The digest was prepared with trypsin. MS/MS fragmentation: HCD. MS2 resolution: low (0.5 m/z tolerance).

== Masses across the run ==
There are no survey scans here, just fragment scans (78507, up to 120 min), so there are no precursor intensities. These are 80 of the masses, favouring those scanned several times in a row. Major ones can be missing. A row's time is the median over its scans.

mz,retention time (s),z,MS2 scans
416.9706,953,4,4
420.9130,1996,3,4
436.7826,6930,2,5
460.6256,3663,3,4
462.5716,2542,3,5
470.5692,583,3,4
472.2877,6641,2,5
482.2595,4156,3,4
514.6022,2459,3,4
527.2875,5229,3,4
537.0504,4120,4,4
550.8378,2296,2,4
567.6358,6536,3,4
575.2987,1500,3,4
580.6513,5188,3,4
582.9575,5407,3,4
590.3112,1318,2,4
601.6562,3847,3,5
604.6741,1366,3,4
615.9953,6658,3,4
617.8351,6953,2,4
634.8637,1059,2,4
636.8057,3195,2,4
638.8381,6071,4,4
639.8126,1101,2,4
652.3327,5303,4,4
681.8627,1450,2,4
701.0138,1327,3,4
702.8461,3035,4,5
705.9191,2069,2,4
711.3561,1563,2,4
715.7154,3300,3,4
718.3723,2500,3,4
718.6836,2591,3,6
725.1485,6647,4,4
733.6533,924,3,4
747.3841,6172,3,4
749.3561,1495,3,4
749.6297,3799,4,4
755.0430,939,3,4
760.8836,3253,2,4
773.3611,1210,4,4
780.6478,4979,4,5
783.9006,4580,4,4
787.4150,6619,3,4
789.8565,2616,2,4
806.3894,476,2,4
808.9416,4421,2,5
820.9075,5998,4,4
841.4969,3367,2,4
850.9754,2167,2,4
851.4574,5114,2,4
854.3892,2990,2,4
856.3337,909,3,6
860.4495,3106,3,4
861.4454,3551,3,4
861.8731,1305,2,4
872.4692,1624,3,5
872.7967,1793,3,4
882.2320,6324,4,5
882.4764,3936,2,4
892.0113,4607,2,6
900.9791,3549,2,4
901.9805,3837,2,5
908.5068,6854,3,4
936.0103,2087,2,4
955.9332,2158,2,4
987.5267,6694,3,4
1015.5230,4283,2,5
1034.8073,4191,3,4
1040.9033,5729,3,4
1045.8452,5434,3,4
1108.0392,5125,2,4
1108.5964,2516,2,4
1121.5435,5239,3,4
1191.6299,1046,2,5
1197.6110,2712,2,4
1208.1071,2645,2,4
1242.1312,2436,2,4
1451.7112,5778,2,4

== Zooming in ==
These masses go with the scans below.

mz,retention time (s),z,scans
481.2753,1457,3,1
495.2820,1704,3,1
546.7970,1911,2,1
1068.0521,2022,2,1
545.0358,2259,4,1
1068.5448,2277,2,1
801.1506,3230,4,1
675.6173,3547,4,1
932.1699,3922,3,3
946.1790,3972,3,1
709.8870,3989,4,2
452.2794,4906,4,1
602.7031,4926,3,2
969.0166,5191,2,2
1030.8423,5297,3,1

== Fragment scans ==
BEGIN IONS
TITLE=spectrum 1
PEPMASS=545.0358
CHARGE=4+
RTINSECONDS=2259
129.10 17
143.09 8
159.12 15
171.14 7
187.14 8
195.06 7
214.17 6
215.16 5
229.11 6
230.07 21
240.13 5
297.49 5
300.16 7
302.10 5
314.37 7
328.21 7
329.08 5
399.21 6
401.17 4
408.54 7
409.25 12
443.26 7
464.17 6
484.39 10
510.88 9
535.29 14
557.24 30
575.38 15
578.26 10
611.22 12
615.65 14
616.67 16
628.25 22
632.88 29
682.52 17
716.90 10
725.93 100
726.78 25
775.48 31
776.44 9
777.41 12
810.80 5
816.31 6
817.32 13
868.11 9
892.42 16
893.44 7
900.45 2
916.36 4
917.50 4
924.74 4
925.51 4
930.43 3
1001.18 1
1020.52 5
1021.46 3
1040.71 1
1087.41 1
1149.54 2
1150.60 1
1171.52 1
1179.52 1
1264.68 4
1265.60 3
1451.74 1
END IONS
Peak labels: y2++ +K(ac)K (159.12), y3 +F (464.17), y4 +A (535.29), y6 +IE (777.41), y7 +D (892.42), y8 +K (1020.52), y8++ (510.88), y9 +E (1149.54), y9++ (575.38), y10 +D (1264.68), y10++ (632.88), y11++ +V (682.52), y12++ +S (725.93), y12+++ (484.39), y13++ +V (775.48), y14++ +A (810.80), y15++ +N (868.11), b2 +TQ (230.07), b4 +VN (443.26), b5 +N (557.24), b6 +A (628.25), y1-H2O (129.10), y2-NH3 (300.16), y12-H2O++ (716.90), b6-NH3 (611.22), y7 iso1 (893.44), y8 iso1 (1021.46), y9 iso1 (1150.60), y10 iso1 (1265.60)
Interpretation: TQVNNAVSVDEKDIEAFK(ac)K
Conf.: 0.85

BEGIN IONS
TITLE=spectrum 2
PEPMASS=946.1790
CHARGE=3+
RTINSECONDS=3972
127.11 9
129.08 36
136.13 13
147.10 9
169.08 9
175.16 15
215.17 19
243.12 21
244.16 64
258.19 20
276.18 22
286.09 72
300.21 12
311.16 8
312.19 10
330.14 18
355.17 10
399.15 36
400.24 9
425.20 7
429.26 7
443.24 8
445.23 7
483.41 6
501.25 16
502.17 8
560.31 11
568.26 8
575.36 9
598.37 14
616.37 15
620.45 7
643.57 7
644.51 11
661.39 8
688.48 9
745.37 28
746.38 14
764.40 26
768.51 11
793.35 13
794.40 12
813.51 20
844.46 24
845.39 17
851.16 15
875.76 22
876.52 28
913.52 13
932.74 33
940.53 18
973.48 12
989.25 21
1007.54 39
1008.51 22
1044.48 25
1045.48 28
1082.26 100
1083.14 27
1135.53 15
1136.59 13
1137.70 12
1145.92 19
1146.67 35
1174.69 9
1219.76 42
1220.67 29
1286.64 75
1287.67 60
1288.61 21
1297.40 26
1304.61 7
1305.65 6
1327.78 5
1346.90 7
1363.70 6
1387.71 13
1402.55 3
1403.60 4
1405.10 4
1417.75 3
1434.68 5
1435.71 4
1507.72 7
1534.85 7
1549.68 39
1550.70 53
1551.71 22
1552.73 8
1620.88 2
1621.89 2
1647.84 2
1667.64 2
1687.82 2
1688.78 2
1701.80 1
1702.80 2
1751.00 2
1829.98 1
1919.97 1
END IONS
Peak labels: y1 +K (147.10), y2 +P (244.16), y4 +AQ (443.24), y9 (1007.54), y10 +Q (1135.53), y10++ (568.26), y12 +VE (1363.70), y13 +A (1434.68), y17 (1751.00), y17++ (875.76), y18++ +L (932.74), y19++ +I (989.25), y21++ +GE (1082.26), y22++ +K (1145.92), y23++ +F (1219.76), y23+++ (813.51), y25+++ +WI (913.52), b2 +VW (286.09), b3 +I (399.15), b8 (973.48), b13 (1402.55), b16 +AVE (1701.80), b17 +Q (1829.98), b24++ (1297.40), y1-H2O (129.08), y3-NH3 (355.17), y4-H2O (425.20), y13-NH3 (1417.75), y20-H2O++ (1044.48), a2 (258.19), y7-NH3 or y22+++ (764.40), y24+++ or b16++ (851.16), p-H2O+++ (940.53), b3 iso1 (400.24), y9 iso1 (1008.51), y10 iso1 (1136.59), y13 iso1 (1435.71), b16 iso1 (1702.80)
Interpretation: VWIFKGEILGGMAAVEQPEK(ac)PAAQPK
Conf.: 0.30

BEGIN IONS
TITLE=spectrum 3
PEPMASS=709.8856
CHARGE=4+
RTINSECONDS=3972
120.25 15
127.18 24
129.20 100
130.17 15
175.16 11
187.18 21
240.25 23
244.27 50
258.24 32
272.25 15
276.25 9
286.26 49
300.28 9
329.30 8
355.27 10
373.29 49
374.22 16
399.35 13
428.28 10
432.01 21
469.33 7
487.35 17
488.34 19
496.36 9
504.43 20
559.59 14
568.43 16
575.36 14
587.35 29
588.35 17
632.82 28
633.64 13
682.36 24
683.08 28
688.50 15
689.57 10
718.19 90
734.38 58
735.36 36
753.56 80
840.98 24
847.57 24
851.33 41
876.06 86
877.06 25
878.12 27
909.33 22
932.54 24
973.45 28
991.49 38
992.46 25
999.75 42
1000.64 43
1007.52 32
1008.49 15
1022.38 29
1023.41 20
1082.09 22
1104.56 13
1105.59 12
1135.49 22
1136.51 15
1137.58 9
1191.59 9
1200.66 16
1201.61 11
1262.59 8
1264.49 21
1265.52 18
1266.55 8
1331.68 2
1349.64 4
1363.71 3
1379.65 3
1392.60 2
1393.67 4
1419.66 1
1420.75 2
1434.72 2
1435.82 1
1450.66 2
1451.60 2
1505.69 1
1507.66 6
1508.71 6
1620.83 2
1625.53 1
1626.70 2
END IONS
Peak labels: none
Interpretation: none found

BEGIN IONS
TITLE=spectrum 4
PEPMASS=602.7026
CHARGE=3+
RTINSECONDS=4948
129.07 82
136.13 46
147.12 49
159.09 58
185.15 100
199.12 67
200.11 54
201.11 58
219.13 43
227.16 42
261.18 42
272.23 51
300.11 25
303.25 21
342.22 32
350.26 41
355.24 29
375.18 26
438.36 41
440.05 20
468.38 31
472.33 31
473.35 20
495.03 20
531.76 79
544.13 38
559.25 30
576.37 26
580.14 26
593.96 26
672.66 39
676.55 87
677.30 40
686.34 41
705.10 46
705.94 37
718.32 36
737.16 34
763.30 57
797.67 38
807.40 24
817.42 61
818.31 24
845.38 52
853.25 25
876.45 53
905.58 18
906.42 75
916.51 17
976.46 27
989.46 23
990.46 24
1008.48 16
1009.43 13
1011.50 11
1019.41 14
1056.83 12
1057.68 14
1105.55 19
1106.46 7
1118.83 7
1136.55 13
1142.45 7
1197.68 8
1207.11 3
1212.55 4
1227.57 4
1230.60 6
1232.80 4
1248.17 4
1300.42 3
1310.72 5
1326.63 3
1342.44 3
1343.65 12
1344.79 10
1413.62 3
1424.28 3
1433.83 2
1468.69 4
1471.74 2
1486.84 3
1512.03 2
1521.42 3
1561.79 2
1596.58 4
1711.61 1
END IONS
Peak labels: y1 +K (147.12), y6 (763.30), y7 +I (876.45), y8 +L (989.46), y8++ (495.03), y9++ +Q (559.25), y10 +I (1230.60), y11 +L (1343.65), y11++ (672.66), y13++ +HI (797.67), b3 +VIH (350.26), b5 +IL (576.37), b7 +IQ (817.42), y1-H2O (129.07), a2 (185.15), b7 iso1 (818.31), y11 iso1 (1344.79)
Interpretation: VIHILIQLIEKEMVK
Conf.: 0.99

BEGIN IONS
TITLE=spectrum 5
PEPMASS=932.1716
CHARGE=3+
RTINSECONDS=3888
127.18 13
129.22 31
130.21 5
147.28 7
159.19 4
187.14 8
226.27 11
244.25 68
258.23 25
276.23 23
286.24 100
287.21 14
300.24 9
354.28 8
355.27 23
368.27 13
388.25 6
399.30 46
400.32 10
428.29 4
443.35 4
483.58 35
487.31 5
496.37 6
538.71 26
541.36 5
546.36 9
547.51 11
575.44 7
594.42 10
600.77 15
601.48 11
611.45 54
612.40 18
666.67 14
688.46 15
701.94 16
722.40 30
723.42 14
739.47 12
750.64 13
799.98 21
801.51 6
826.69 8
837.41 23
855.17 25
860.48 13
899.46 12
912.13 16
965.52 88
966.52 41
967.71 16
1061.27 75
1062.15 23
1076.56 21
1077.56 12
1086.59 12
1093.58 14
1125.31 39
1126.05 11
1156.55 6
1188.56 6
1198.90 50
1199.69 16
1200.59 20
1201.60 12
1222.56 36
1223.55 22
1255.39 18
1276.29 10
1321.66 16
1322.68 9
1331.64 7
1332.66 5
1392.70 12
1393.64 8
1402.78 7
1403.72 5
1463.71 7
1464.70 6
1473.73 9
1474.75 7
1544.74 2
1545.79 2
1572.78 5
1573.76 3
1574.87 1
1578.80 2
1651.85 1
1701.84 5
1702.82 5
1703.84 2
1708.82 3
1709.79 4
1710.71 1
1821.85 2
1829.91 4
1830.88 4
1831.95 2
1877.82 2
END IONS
Peak labels: y1 +K (147.28), y2 +P (244.25), y4 +AQ (443.35), y6 +PA (611.45), y7 +K (739.47), y9 +PE (965.52), y9++ (483.58), y10 +Q (1093.58), y10++ (547.51), y11 +E (1222.56), y12 +V (1321.66), y13 +A (1392.70), y14 +A (1463.71), y16 +GM (1651.85), y16++ (826.69), y17 +G (1708.82), y17++ (855.17), y21++ (1061.27), y22++ +K (1125.31), y22+++ (750.64), y23++ +F (1198.90), y24++ +I (1255.39), y24+++ (837.41), y25+++ +W (899.46), b2 +VW (286.24), b3 +I (399.30), b4 +F (546.36), b7 +KGE (860.48), b8++ +I (487.31), b9 +L (1086.59), b11 +GG (1200.59), b11++ (600.77), b12 +M (1331.64), b12++ (666.67), b13 +A (1402.78), b13++ (701.94), b14 +A (1473.73), b15 +V (1572.78), b16 +E (1701.84), b17 +Q (1829.91), b24++ (1276.29), y1-H2O (129.22), y2-H2O (226.27), y3-H2O (354.28), y3-NH3 (355.27), y5-H2O (496.37), y6-NH3 (594.42), y10-NH3 (1076.56), a2 (258.23), imm W (159.19), b3 iso1 (400.32), y6 iso1 (612.40), y9 iso1 (966.52), y10-NH3 iso1 (1077.56), b11 iso1 (1201.60), y11 iso1 (1223.55), y12 iso1 (1322.68), b12 iso1 (1332.66), y13 iso1 (1393.64), b13 iso1 (1403.72), y14 iso1 (1464.70), b14 iso1 (1474.75), b15 iso1 (1573.76), b16 iso1 (1702.82), y17 iso1 (1709.79), b17 iso1 (1830.88)
Interpretation: VWIFKGEILGGMAAVEQPEKPAAQPK
Conf.: 0.99

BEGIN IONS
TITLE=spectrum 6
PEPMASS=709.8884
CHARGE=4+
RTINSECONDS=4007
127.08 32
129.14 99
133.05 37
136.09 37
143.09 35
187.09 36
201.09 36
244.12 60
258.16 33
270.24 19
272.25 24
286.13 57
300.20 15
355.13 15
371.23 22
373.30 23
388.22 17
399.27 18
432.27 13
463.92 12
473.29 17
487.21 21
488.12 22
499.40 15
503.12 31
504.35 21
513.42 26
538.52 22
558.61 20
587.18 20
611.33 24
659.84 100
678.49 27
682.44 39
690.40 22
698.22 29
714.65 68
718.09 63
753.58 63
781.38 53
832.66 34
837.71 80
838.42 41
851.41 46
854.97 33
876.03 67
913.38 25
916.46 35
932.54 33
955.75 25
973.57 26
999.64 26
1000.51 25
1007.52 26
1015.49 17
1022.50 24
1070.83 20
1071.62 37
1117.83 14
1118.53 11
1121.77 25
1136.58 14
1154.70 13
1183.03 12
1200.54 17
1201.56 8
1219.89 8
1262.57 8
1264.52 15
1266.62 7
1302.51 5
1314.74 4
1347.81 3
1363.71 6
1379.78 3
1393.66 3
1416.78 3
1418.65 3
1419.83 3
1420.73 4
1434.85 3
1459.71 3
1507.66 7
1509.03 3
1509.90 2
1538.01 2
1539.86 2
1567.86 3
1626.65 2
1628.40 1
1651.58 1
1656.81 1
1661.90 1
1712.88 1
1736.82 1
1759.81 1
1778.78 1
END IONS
Against scan 5, the neutral mass is about 42.03 Da heavier. Recurring here: scan 5's b2, b3, b8++, b11, y2 and y6. Moved by the same mass: scan 5's y7 to 781.38, y9 to 1007.52, y11 to 1264.52, y12 to 1363.71, y13 to 1434.85.
Peak labels: y2 +PK (244.12), y6 (611.33), y7 +K(me3) (781.38), y9 +PE (1007.52), y11 +EQ (1264.52), y12 +V (1363.71), y12++ (682.44), y13 +A (1434.85), y13++ (718.09), y14++ +A (753.58), y17++ +GGM (876.03), y18++ +L (932.54), y19+++ +I (659.84), y23++ (1219.89), y25+++ +WI (913.38), b2 +VW (286.13), b3 +I (399.27), b8 (973.57), b8++ (487.21), b11 +LGG (1200.54), y1-H2O (129.14), y3-NH3 (355.13), y10-NH3 (1118.53), y13-H2O (1416.78), b12-NH3 (1314.74), a2 (258.16), a3 (371.23), b16++ or y24+++ (851.41), b11 iso1 (1201.56)
Interpretation: VWIFKGEILGGMAAVEQPEK(me3)PAAQPK
Conf.: 0.90

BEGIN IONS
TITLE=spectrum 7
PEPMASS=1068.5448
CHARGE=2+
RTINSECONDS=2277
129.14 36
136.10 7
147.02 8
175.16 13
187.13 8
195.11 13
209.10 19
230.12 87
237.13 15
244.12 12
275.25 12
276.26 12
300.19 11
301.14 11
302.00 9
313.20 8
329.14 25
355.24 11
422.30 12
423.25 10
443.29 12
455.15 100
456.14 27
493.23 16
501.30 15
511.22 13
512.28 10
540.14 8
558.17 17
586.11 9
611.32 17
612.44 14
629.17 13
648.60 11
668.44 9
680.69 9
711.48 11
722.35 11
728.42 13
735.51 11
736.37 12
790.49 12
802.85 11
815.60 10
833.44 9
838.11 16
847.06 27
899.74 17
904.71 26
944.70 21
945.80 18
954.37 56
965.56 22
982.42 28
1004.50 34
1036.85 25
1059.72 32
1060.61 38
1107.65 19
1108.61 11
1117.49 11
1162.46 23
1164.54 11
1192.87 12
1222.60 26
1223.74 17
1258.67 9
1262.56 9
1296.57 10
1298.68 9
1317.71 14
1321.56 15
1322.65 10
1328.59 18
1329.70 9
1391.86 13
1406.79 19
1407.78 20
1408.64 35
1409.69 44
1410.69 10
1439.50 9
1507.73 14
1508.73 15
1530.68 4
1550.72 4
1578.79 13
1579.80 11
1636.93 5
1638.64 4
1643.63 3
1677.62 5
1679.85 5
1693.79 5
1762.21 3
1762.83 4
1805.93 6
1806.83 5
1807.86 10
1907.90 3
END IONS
Peak labels: y1 +K (147.02), y2 +K (275.25), y3 +F (422.30), y4 +A (493.23), y6 +IE (735.51), y9 +EKD (1107.65), y10 +D (1222.60), y11 +V (1321.56), y12 +S (1408.64), y13 +V (1507.73), y14 +A (1578.79), y15 +N(deam) (1693.79), y16 +N (1807.86), y16++ (904.71), y17++ +V (954.37), b2 +TQ (230.12), b3 +V (329.14), b4 +N (443.29), b5 +N(deam) (558.17), b6 +A (629.17), b7 +V (728.42), b15 (1643.63), y1-H2O (129.14), y7-NH3 (833.44), b5-H2O (540.14), b6-H2O (611.32), p-H2O++ (1059.72), y9 iso1 (1108.61), y10 iso1 (1223.74), y11 iso1 (1322.65), y13 iso1 (1508.73), y14 iso1 (1579.80)
Interpretation: TQVNN(deam)AVSVDEKDIEAFKK
Conf.: 0.90
Alternatives: TQVN(deam)NAVSVDEKDIEAFKK (0.05)

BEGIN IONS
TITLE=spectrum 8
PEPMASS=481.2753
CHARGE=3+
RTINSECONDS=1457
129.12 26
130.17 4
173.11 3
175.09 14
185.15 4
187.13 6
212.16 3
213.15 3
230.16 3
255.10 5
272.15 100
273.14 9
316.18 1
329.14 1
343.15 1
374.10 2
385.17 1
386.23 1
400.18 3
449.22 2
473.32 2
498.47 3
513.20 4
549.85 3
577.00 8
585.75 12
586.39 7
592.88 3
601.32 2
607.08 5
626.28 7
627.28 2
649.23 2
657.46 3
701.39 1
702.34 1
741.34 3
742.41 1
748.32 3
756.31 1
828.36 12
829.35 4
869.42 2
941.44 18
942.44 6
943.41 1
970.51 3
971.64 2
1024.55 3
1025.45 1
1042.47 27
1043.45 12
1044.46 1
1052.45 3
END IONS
Peak labels: y1 +R (175.09), y2 +P (272.15), y8++ (449.22), y11++ +ISD (607.08), y12++ +T (657.46), b2 +KT (230.16), b11++ (585.75), y2-NH3 (255.10), b2-H2O (212.16), b2-NH3 (213.15), b11-H2O++ (577.00)
Interpretation: KTISDIIAGRDPR
Conf.: 0.99

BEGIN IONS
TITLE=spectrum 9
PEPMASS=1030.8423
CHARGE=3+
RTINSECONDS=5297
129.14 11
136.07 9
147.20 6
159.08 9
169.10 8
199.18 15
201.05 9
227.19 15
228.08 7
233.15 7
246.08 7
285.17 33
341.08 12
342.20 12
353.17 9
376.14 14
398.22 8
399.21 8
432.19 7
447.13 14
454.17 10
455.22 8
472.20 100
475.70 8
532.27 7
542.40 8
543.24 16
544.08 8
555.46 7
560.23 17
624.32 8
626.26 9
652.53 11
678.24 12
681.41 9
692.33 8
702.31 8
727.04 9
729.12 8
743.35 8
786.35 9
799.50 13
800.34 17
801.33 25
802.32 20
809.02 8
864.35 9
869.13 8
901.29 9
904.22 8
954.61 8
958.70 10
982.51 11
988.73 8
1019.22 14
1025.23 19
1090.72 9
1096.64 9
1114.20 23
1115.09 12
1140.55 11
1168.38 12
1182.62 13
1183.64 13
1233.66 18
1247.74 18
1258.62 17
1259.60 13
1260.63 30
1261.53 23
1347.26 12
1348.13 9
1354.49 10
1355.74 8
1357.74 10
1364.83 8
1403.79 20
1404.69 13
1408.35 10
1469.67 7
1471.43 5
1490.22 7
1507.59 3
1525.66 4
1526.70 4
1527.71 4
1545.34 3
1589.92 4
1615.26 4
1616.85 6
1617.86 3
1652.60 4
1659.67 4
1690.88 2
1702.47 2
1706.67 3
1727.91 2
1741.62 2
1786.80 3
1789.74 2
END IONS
Peak labels: y1 +K (147.20), y3 +RE (432.19), y5 +FL (692.33), y8 +FEQ (1096.64), y11 +SGN (1354.49), y12 +D (1469.67), y13 +F (1616.85), y13++ (809.02), y15 +GI (1786.80), y19++ (1114.20), y19+++ (743.35), y20++ +H (1182.62), y23++ +DLT (1347.26), y24++ +L (1403.79), b2 +FH (285.17), b3 +L (398.22), b5 +DL (626.26), b7 +TH (864.35), b12++ (681.41), b15++ +IFD (869.13), b24++ (1408.35), y1-H2O (129.14), b8-H2O++ (472.20), p-H2O+++ (1025.23), y13 iso1 (1617.86)
Interpretation: FHLDLTHPVEDGIFDSGNFEQFLREK
Conf.: 0.90

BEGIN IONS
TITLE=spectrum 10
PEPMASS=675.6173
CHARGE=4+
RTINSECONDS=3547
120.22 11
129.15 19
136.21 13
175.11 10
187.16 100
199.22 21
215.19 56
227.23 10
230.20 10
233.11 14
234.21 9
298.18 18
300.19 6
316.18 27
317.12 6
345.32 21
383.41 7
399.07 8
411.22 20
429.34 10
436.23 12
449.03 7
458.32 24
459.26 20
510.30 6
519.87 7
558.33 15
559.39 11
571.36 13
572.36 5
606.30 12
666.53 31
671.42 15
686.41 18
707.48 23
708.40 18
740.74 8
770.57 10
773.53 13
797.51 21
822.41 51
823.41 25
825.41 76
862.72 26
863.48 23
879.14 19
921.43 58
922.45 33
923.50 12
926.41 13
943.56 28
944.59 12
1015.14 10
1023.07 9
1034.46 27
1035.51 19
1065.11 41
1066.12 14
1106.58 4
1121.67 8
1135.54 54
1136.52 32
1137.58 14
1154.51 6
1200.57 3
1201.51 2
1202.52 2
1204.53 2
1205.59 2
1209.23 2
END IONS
Peak labels: y1 +R (175.11), y3 +VA (345.32), y4 +I (458.32), y5 +L (571.36), y6 +D (686.41), y8 +EQ (943.56), y9 +Y (1106.58), y13++ (773.53), y21+++ (825.41), b2 +IL (227.23), b10 (1154.51), b11++ +G (606.30), b15++ (879.14), b18++ +EQD (1065.11), b19++ +L (1121.67), a2 (199.22), b14++ or y7-NH3 (797.51), p-H2O++++ (671.42), imm Y (136.21), y5 iso1 (572.36), y8 iso1 (944.59)
Interpretation: ILNREQGLDDGRIIYEQDLIVAR
Conf.: 0.99

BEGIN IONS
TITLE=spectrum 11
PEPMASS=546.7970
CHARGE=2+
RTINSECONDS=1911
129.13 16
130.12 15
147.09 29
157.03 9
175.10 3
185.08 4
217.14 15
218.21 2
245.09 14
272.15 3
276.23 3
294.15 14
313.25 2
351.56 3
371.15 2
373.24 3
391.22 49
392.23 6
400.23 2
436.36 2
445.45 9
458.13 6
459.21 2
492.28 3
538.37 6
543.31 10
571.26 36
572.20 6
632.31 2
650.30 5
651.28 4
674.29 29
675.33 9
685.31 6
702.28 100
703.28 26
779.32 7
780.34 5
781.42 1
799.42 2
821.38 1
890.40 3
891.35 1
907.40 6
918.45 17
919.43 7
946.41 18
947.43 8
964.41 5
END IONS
Peak labels: y1 +K (147.09), y2 +F (294.15), y3 +P (391.22), b2 +RD (272.15), b3 +V (371.15), b4 +S (458.13), b5 +I (571.26), b6 +M (702.28), b7 +P (799.42), b8 +F (946.41), y2-H2O (276.23), y3-H2O (373.24), b6-NH3 (685.31), a5 (543.31), a6 (674.29), a1 or y1-H2O (129.13), y8-H2O or a8 (918.45), y3 iso1 (392.23), b4 iso1 (459.21), b5 iso1 (572.20), b6 iso1 (703.28), b8 iso1 (947.43)
Interpretation: RDVSIMPFK
Conf.: 0.99

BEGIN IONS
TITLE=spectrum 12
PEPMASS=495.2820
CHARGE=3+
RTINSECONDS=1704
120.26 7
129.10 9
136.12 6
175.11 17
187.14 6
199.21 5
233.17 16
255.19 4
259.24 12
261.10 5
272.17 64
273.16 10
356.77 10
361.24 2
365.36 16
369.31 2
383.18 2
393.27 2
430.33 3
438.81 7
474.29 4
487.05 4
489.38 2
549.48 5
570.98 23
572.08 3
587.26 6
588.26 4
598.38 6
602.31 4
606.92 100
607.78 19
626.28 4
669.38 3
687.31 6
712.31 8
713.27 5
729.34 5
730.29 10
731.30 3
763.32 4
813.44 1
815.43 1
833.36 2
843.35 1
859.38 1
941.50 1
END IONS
Peak labels: none
Interpretation: unidentified

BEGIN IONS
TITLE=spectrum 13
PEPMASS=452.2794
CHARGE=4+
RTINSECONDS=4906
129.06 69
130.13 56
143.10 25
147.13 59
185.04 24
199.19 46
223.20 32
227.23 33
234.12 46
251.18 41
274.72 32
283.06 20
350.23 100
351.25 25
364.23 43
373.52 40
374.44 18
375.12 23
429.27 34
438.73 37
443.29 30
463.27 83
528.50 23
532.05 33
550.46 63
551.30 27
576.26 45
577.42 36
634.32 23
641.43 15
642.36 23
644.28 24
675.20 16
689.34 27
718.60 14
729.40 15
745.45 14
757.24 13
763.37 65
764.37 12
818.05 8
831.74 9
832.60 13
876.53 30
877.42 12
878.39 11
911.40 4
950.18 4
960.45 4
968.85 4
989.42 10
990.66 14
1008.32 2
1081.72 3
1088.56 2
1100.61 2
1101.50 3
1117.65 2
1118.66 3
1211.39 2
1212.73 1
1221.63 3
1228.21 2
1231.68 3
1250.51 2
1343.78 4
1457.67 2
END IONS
The same neutral mass as scan 4, in a different charge state. Shared peaks include scan 4's b3, b5, y1, y6, y7, y8 and y11.
Peak labels: y1 +K (147.13), y5 (634.32), y6 +E (763.37), y7 +I (876.53), y7++ (438.73), y8 +L (989.42), y9 +Q (1117.65), y9+++ (373.52), y11 +LI (1343.78), y12++ +I (729.40), y13+++ +H (532.05), b3 +VIH (350.23), b4 +I (463.27), b5 +L (576.26), b6 +I (689.34), y1-H2O (129.06), y6-H2O (745.45), b11-NH3++ or b11-H2O++ (642.36), b3 iso1 (351.25), y6 iso1 (764.37), y7 iso1 (877.42)
Interpretation: VIHILIQLIEKEMVK
Conf.: 0.99

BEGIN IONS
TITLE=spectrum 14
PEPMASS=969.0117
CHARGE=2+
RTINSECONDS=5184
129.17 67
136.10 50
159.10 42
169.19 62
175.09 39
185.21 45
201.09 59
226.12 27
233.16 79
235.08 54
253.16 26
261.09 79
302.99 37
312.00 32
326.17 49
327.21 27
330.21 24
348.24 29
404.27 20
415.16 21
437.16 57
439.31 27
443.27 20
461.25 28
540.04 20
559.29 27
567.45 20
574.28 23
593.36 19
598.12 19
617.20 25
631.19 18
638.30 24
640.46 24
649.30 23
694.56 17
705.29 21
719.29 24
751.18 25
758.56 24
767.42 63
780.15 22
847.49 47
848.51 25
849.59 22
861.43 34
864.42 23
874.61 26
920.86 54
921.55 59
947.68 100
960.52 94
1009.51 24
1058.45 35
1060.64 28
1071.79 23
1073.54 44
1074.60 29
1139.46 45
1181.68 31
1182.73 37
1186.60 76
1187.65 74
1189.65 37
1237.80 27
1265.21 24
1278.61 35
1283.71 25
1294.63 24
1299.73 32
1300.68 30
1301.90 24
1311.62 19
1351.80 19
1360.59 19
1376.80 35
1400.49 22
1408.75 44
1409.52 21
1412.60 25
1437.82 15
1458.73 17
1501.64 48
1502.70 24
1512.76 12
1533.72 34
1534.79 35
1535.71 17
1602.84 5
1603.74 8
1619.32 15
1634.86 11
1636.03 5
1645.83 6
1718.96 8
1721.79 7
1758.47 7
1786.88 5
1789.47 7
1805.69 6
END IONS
Peak labels: y1 +R (175.09), y5 (617.20), y7 +ED (861.43), y8 +V (960.52), y9 +I (1073.54), y10 +L (1186.60), y11 +I (1299.73), y13 +PH (1533.72), y13++ (767.42), y14 +T (1634.86), b2 +(carb)-MQ (302.99), b3 +T (404.27), b5 +PH (638.30), b6 +I (751.18), b7 +L (864.42), y13-H2O++ (758.56), y9 iso1 (1074.60), y11 iso1 (1300.68), y13 iso1 (1534.79), y14 iso1 (1636.03)
Interpretation: (carb)-MQTPHILIVEDELVTR
Conf.: 0.65

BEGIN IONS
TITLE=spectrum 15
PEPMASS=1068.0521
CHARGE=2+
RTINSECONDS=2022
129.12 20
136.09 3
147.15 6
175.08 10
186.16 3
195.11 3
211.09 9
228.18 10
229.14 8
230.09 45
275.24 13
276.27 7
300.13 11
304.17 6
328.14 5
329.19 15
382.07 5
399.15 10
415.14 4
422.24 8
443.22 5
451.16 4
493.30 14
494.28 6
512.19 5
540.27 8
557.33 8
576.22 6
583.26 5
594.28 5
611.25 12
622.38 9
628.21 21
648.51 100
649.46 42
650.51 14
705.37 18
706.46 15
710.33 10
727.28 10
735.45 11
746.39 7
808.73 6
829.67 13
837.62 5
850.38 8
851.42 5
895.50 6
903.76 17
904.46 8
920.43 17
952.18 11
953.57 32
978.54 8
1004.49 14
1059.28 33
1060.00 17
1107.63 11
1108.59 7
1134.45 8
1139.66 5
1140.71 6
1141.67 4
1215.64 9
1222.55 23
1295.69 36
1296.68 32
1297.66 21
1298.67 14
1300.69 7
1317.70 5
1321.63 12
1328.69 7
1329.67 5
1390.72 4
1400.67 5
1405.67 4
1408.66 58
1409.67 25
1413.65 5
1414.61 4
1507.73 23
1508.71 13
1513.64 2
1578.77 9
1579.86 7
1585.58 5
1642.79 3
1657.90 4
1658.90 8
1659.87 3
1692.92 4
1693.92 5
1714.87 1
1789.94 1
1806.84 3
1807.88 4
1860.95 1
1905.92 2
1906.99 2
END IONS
Against scan 7, this peptide measures about 0.99 Da lighter. Shared peaks include that scan's y6, y9, y10, y11, y12, y13, y14 and y16++.
Peak labels: y1 +K (147.15), y2 +K (275.24), y3 +F (422.24), y4 +A (493.30), y5 +E (622.38), y6 +I (735.45), y7 +D (850.38), y8 +K (978.54), y9 +E (1107.63), y10 +D (1222.55), y11 +V (1321.63), y12 +S (1408.66), y13 +V (1507.73), y14 +A (1578.77), y15 +N (1692.92), y16 +N (1806.84), y16++ (904.46), y17 +V (1905.92), y17++ (953.57), b2 +TQ (230.09), b3 +V (329.19), b4 +N (443.22), b5 +N (557.33), b6 +A (628.21), b7 +V (727.28), b13 (1400.67), b14 +I (1513.64), b15 +E (1642.79), b17 +AF (1860.95), y1-H2O (129.12), y12-H2O (1390.72), y16-NH3 (1789.94), b5-NH3 (540.27), b6-NH3 (611.25), b7-NH3 (710.33), b9-H2O (895.50), a4 (415.14), p-H2O++ (1059.28), p-NH3++ (1060.00), y4 iso1 (494.28), y7 iso1 (851.42), y9 iso1 (1108.59), y12 iso1 (1409.67), y13 iso1 (1508.71), y14 iso1 (1579.86), y15 iso1 (1693.92), y16 iso1 (1807.88), y17 iso1 (1906.99)
Interpretation: TQVNNAVSVDEKDIEAFKK
Conf.: 0.99

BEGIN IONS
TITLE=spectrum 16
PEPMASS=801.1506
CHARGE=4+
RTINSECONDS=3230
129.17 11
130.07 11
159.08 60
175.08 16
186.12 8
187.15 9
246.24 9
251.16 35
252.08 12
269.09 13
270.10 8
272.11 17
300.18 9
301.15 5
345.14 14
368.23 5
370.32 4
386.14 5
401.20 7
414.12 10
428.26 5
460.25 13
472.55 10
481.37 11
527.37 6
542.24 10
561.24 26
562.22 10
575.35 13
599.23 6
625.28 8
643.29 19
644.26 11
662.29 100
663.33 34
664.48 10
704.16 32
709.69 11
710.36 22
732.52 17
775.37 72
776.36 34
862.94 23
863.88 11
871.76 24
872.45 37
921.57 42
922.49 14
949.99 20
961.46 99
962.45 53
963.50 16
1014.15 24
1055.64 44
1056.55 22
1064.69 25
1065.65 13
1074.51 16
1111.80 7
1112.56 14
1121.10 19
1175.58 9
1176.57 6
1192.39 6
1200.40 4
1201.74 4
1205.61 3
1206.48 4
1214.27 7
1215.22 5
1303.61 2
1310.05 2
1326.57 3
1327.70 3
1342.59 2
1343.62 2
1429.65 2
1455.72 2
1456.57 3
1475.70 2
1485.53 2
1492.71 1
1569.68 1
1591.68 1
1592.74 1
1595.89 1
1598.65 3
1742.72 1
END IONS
Peak labels: y1 +R (175.08), y2 +A (246.24), y3 +V (345.14), y4 +D (460.25), y5 +T (561.24), y6 +T (662.29), y7 +L (775.37), y8 +W (961.46), y8++ (481.37), y9 +L (1074.51), y10 +T (1175.58), y11 +Q (1303.61), b2 +LH (251.16), b3 +Y (414.12), b4 +Q (542.24), b5 +T (643.29), b11 (1326.57), b12 +E (1455.72), b15 +GTE (1742.72), b15++ (871.76), b16++ +V (921.57), b17++ +G (949.99), b18++ +Q (1014.15), b19++ +T (1064.69), b19+++ (710.36), b20++ +L (1121.10), b21++ +W (1214.27), b25++ (1429.65), y12-H2O (1342.59), b5-H2O (625.28), b15-H2O++ (862.94), b19-H2O++ (1055.64), a3 (386.14), b4++ or y5-H2O++ (272.11), imm W (159.08), y5 iso1 (562.22), y6 iso1 (663.33), y7 iso1 (776.36), y8 iso1 (962.45), y10 iso1 (1176.57)
Interpretation: LHYQTPNKSEQEGTEVGQTLWLTTDVAR
Conf.: 0.99

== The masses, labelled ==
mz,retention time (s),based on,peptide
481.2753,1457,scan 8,KTISDIIAGRDPR
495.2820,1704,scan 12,unassigned
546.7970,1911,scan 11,RDVSIMPFK
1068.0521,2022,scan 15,TQVNNAVSVDEKDIEAFKK
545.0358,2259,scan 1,TQVNNAVSVDEKDIEAFK(ac)K
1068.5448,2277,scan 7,TQVNN(deam)AVSVDEKDIEAFKK (site uncertain)
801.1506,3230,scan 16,LHYQTPNKSEQEGTEVGQTLWLTTDVAR
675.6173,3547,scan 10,ILNREQGLDDGRIIYEQDLIVAR
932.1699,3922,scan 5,VWIFKGEILGGMAAVEQPEKPAAQPK
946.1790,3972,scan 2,VWIFKGEILGGMAAVEQPEK(ac)PAAQPK (only a guess)
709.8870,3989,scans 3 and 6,VWIFKGEILGGMAAVEQPEK(me3)PAAQPK
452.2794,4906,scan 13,VIHILIQLIEKEMVK
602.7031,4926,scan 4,VIHILIQLIEKEMVK
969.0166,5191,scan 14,(carb)-MQTPHILIVEDELVTR (uncertain)
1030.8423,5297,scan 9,FHLDLTHPVEDGIFDSGNFEQFLREK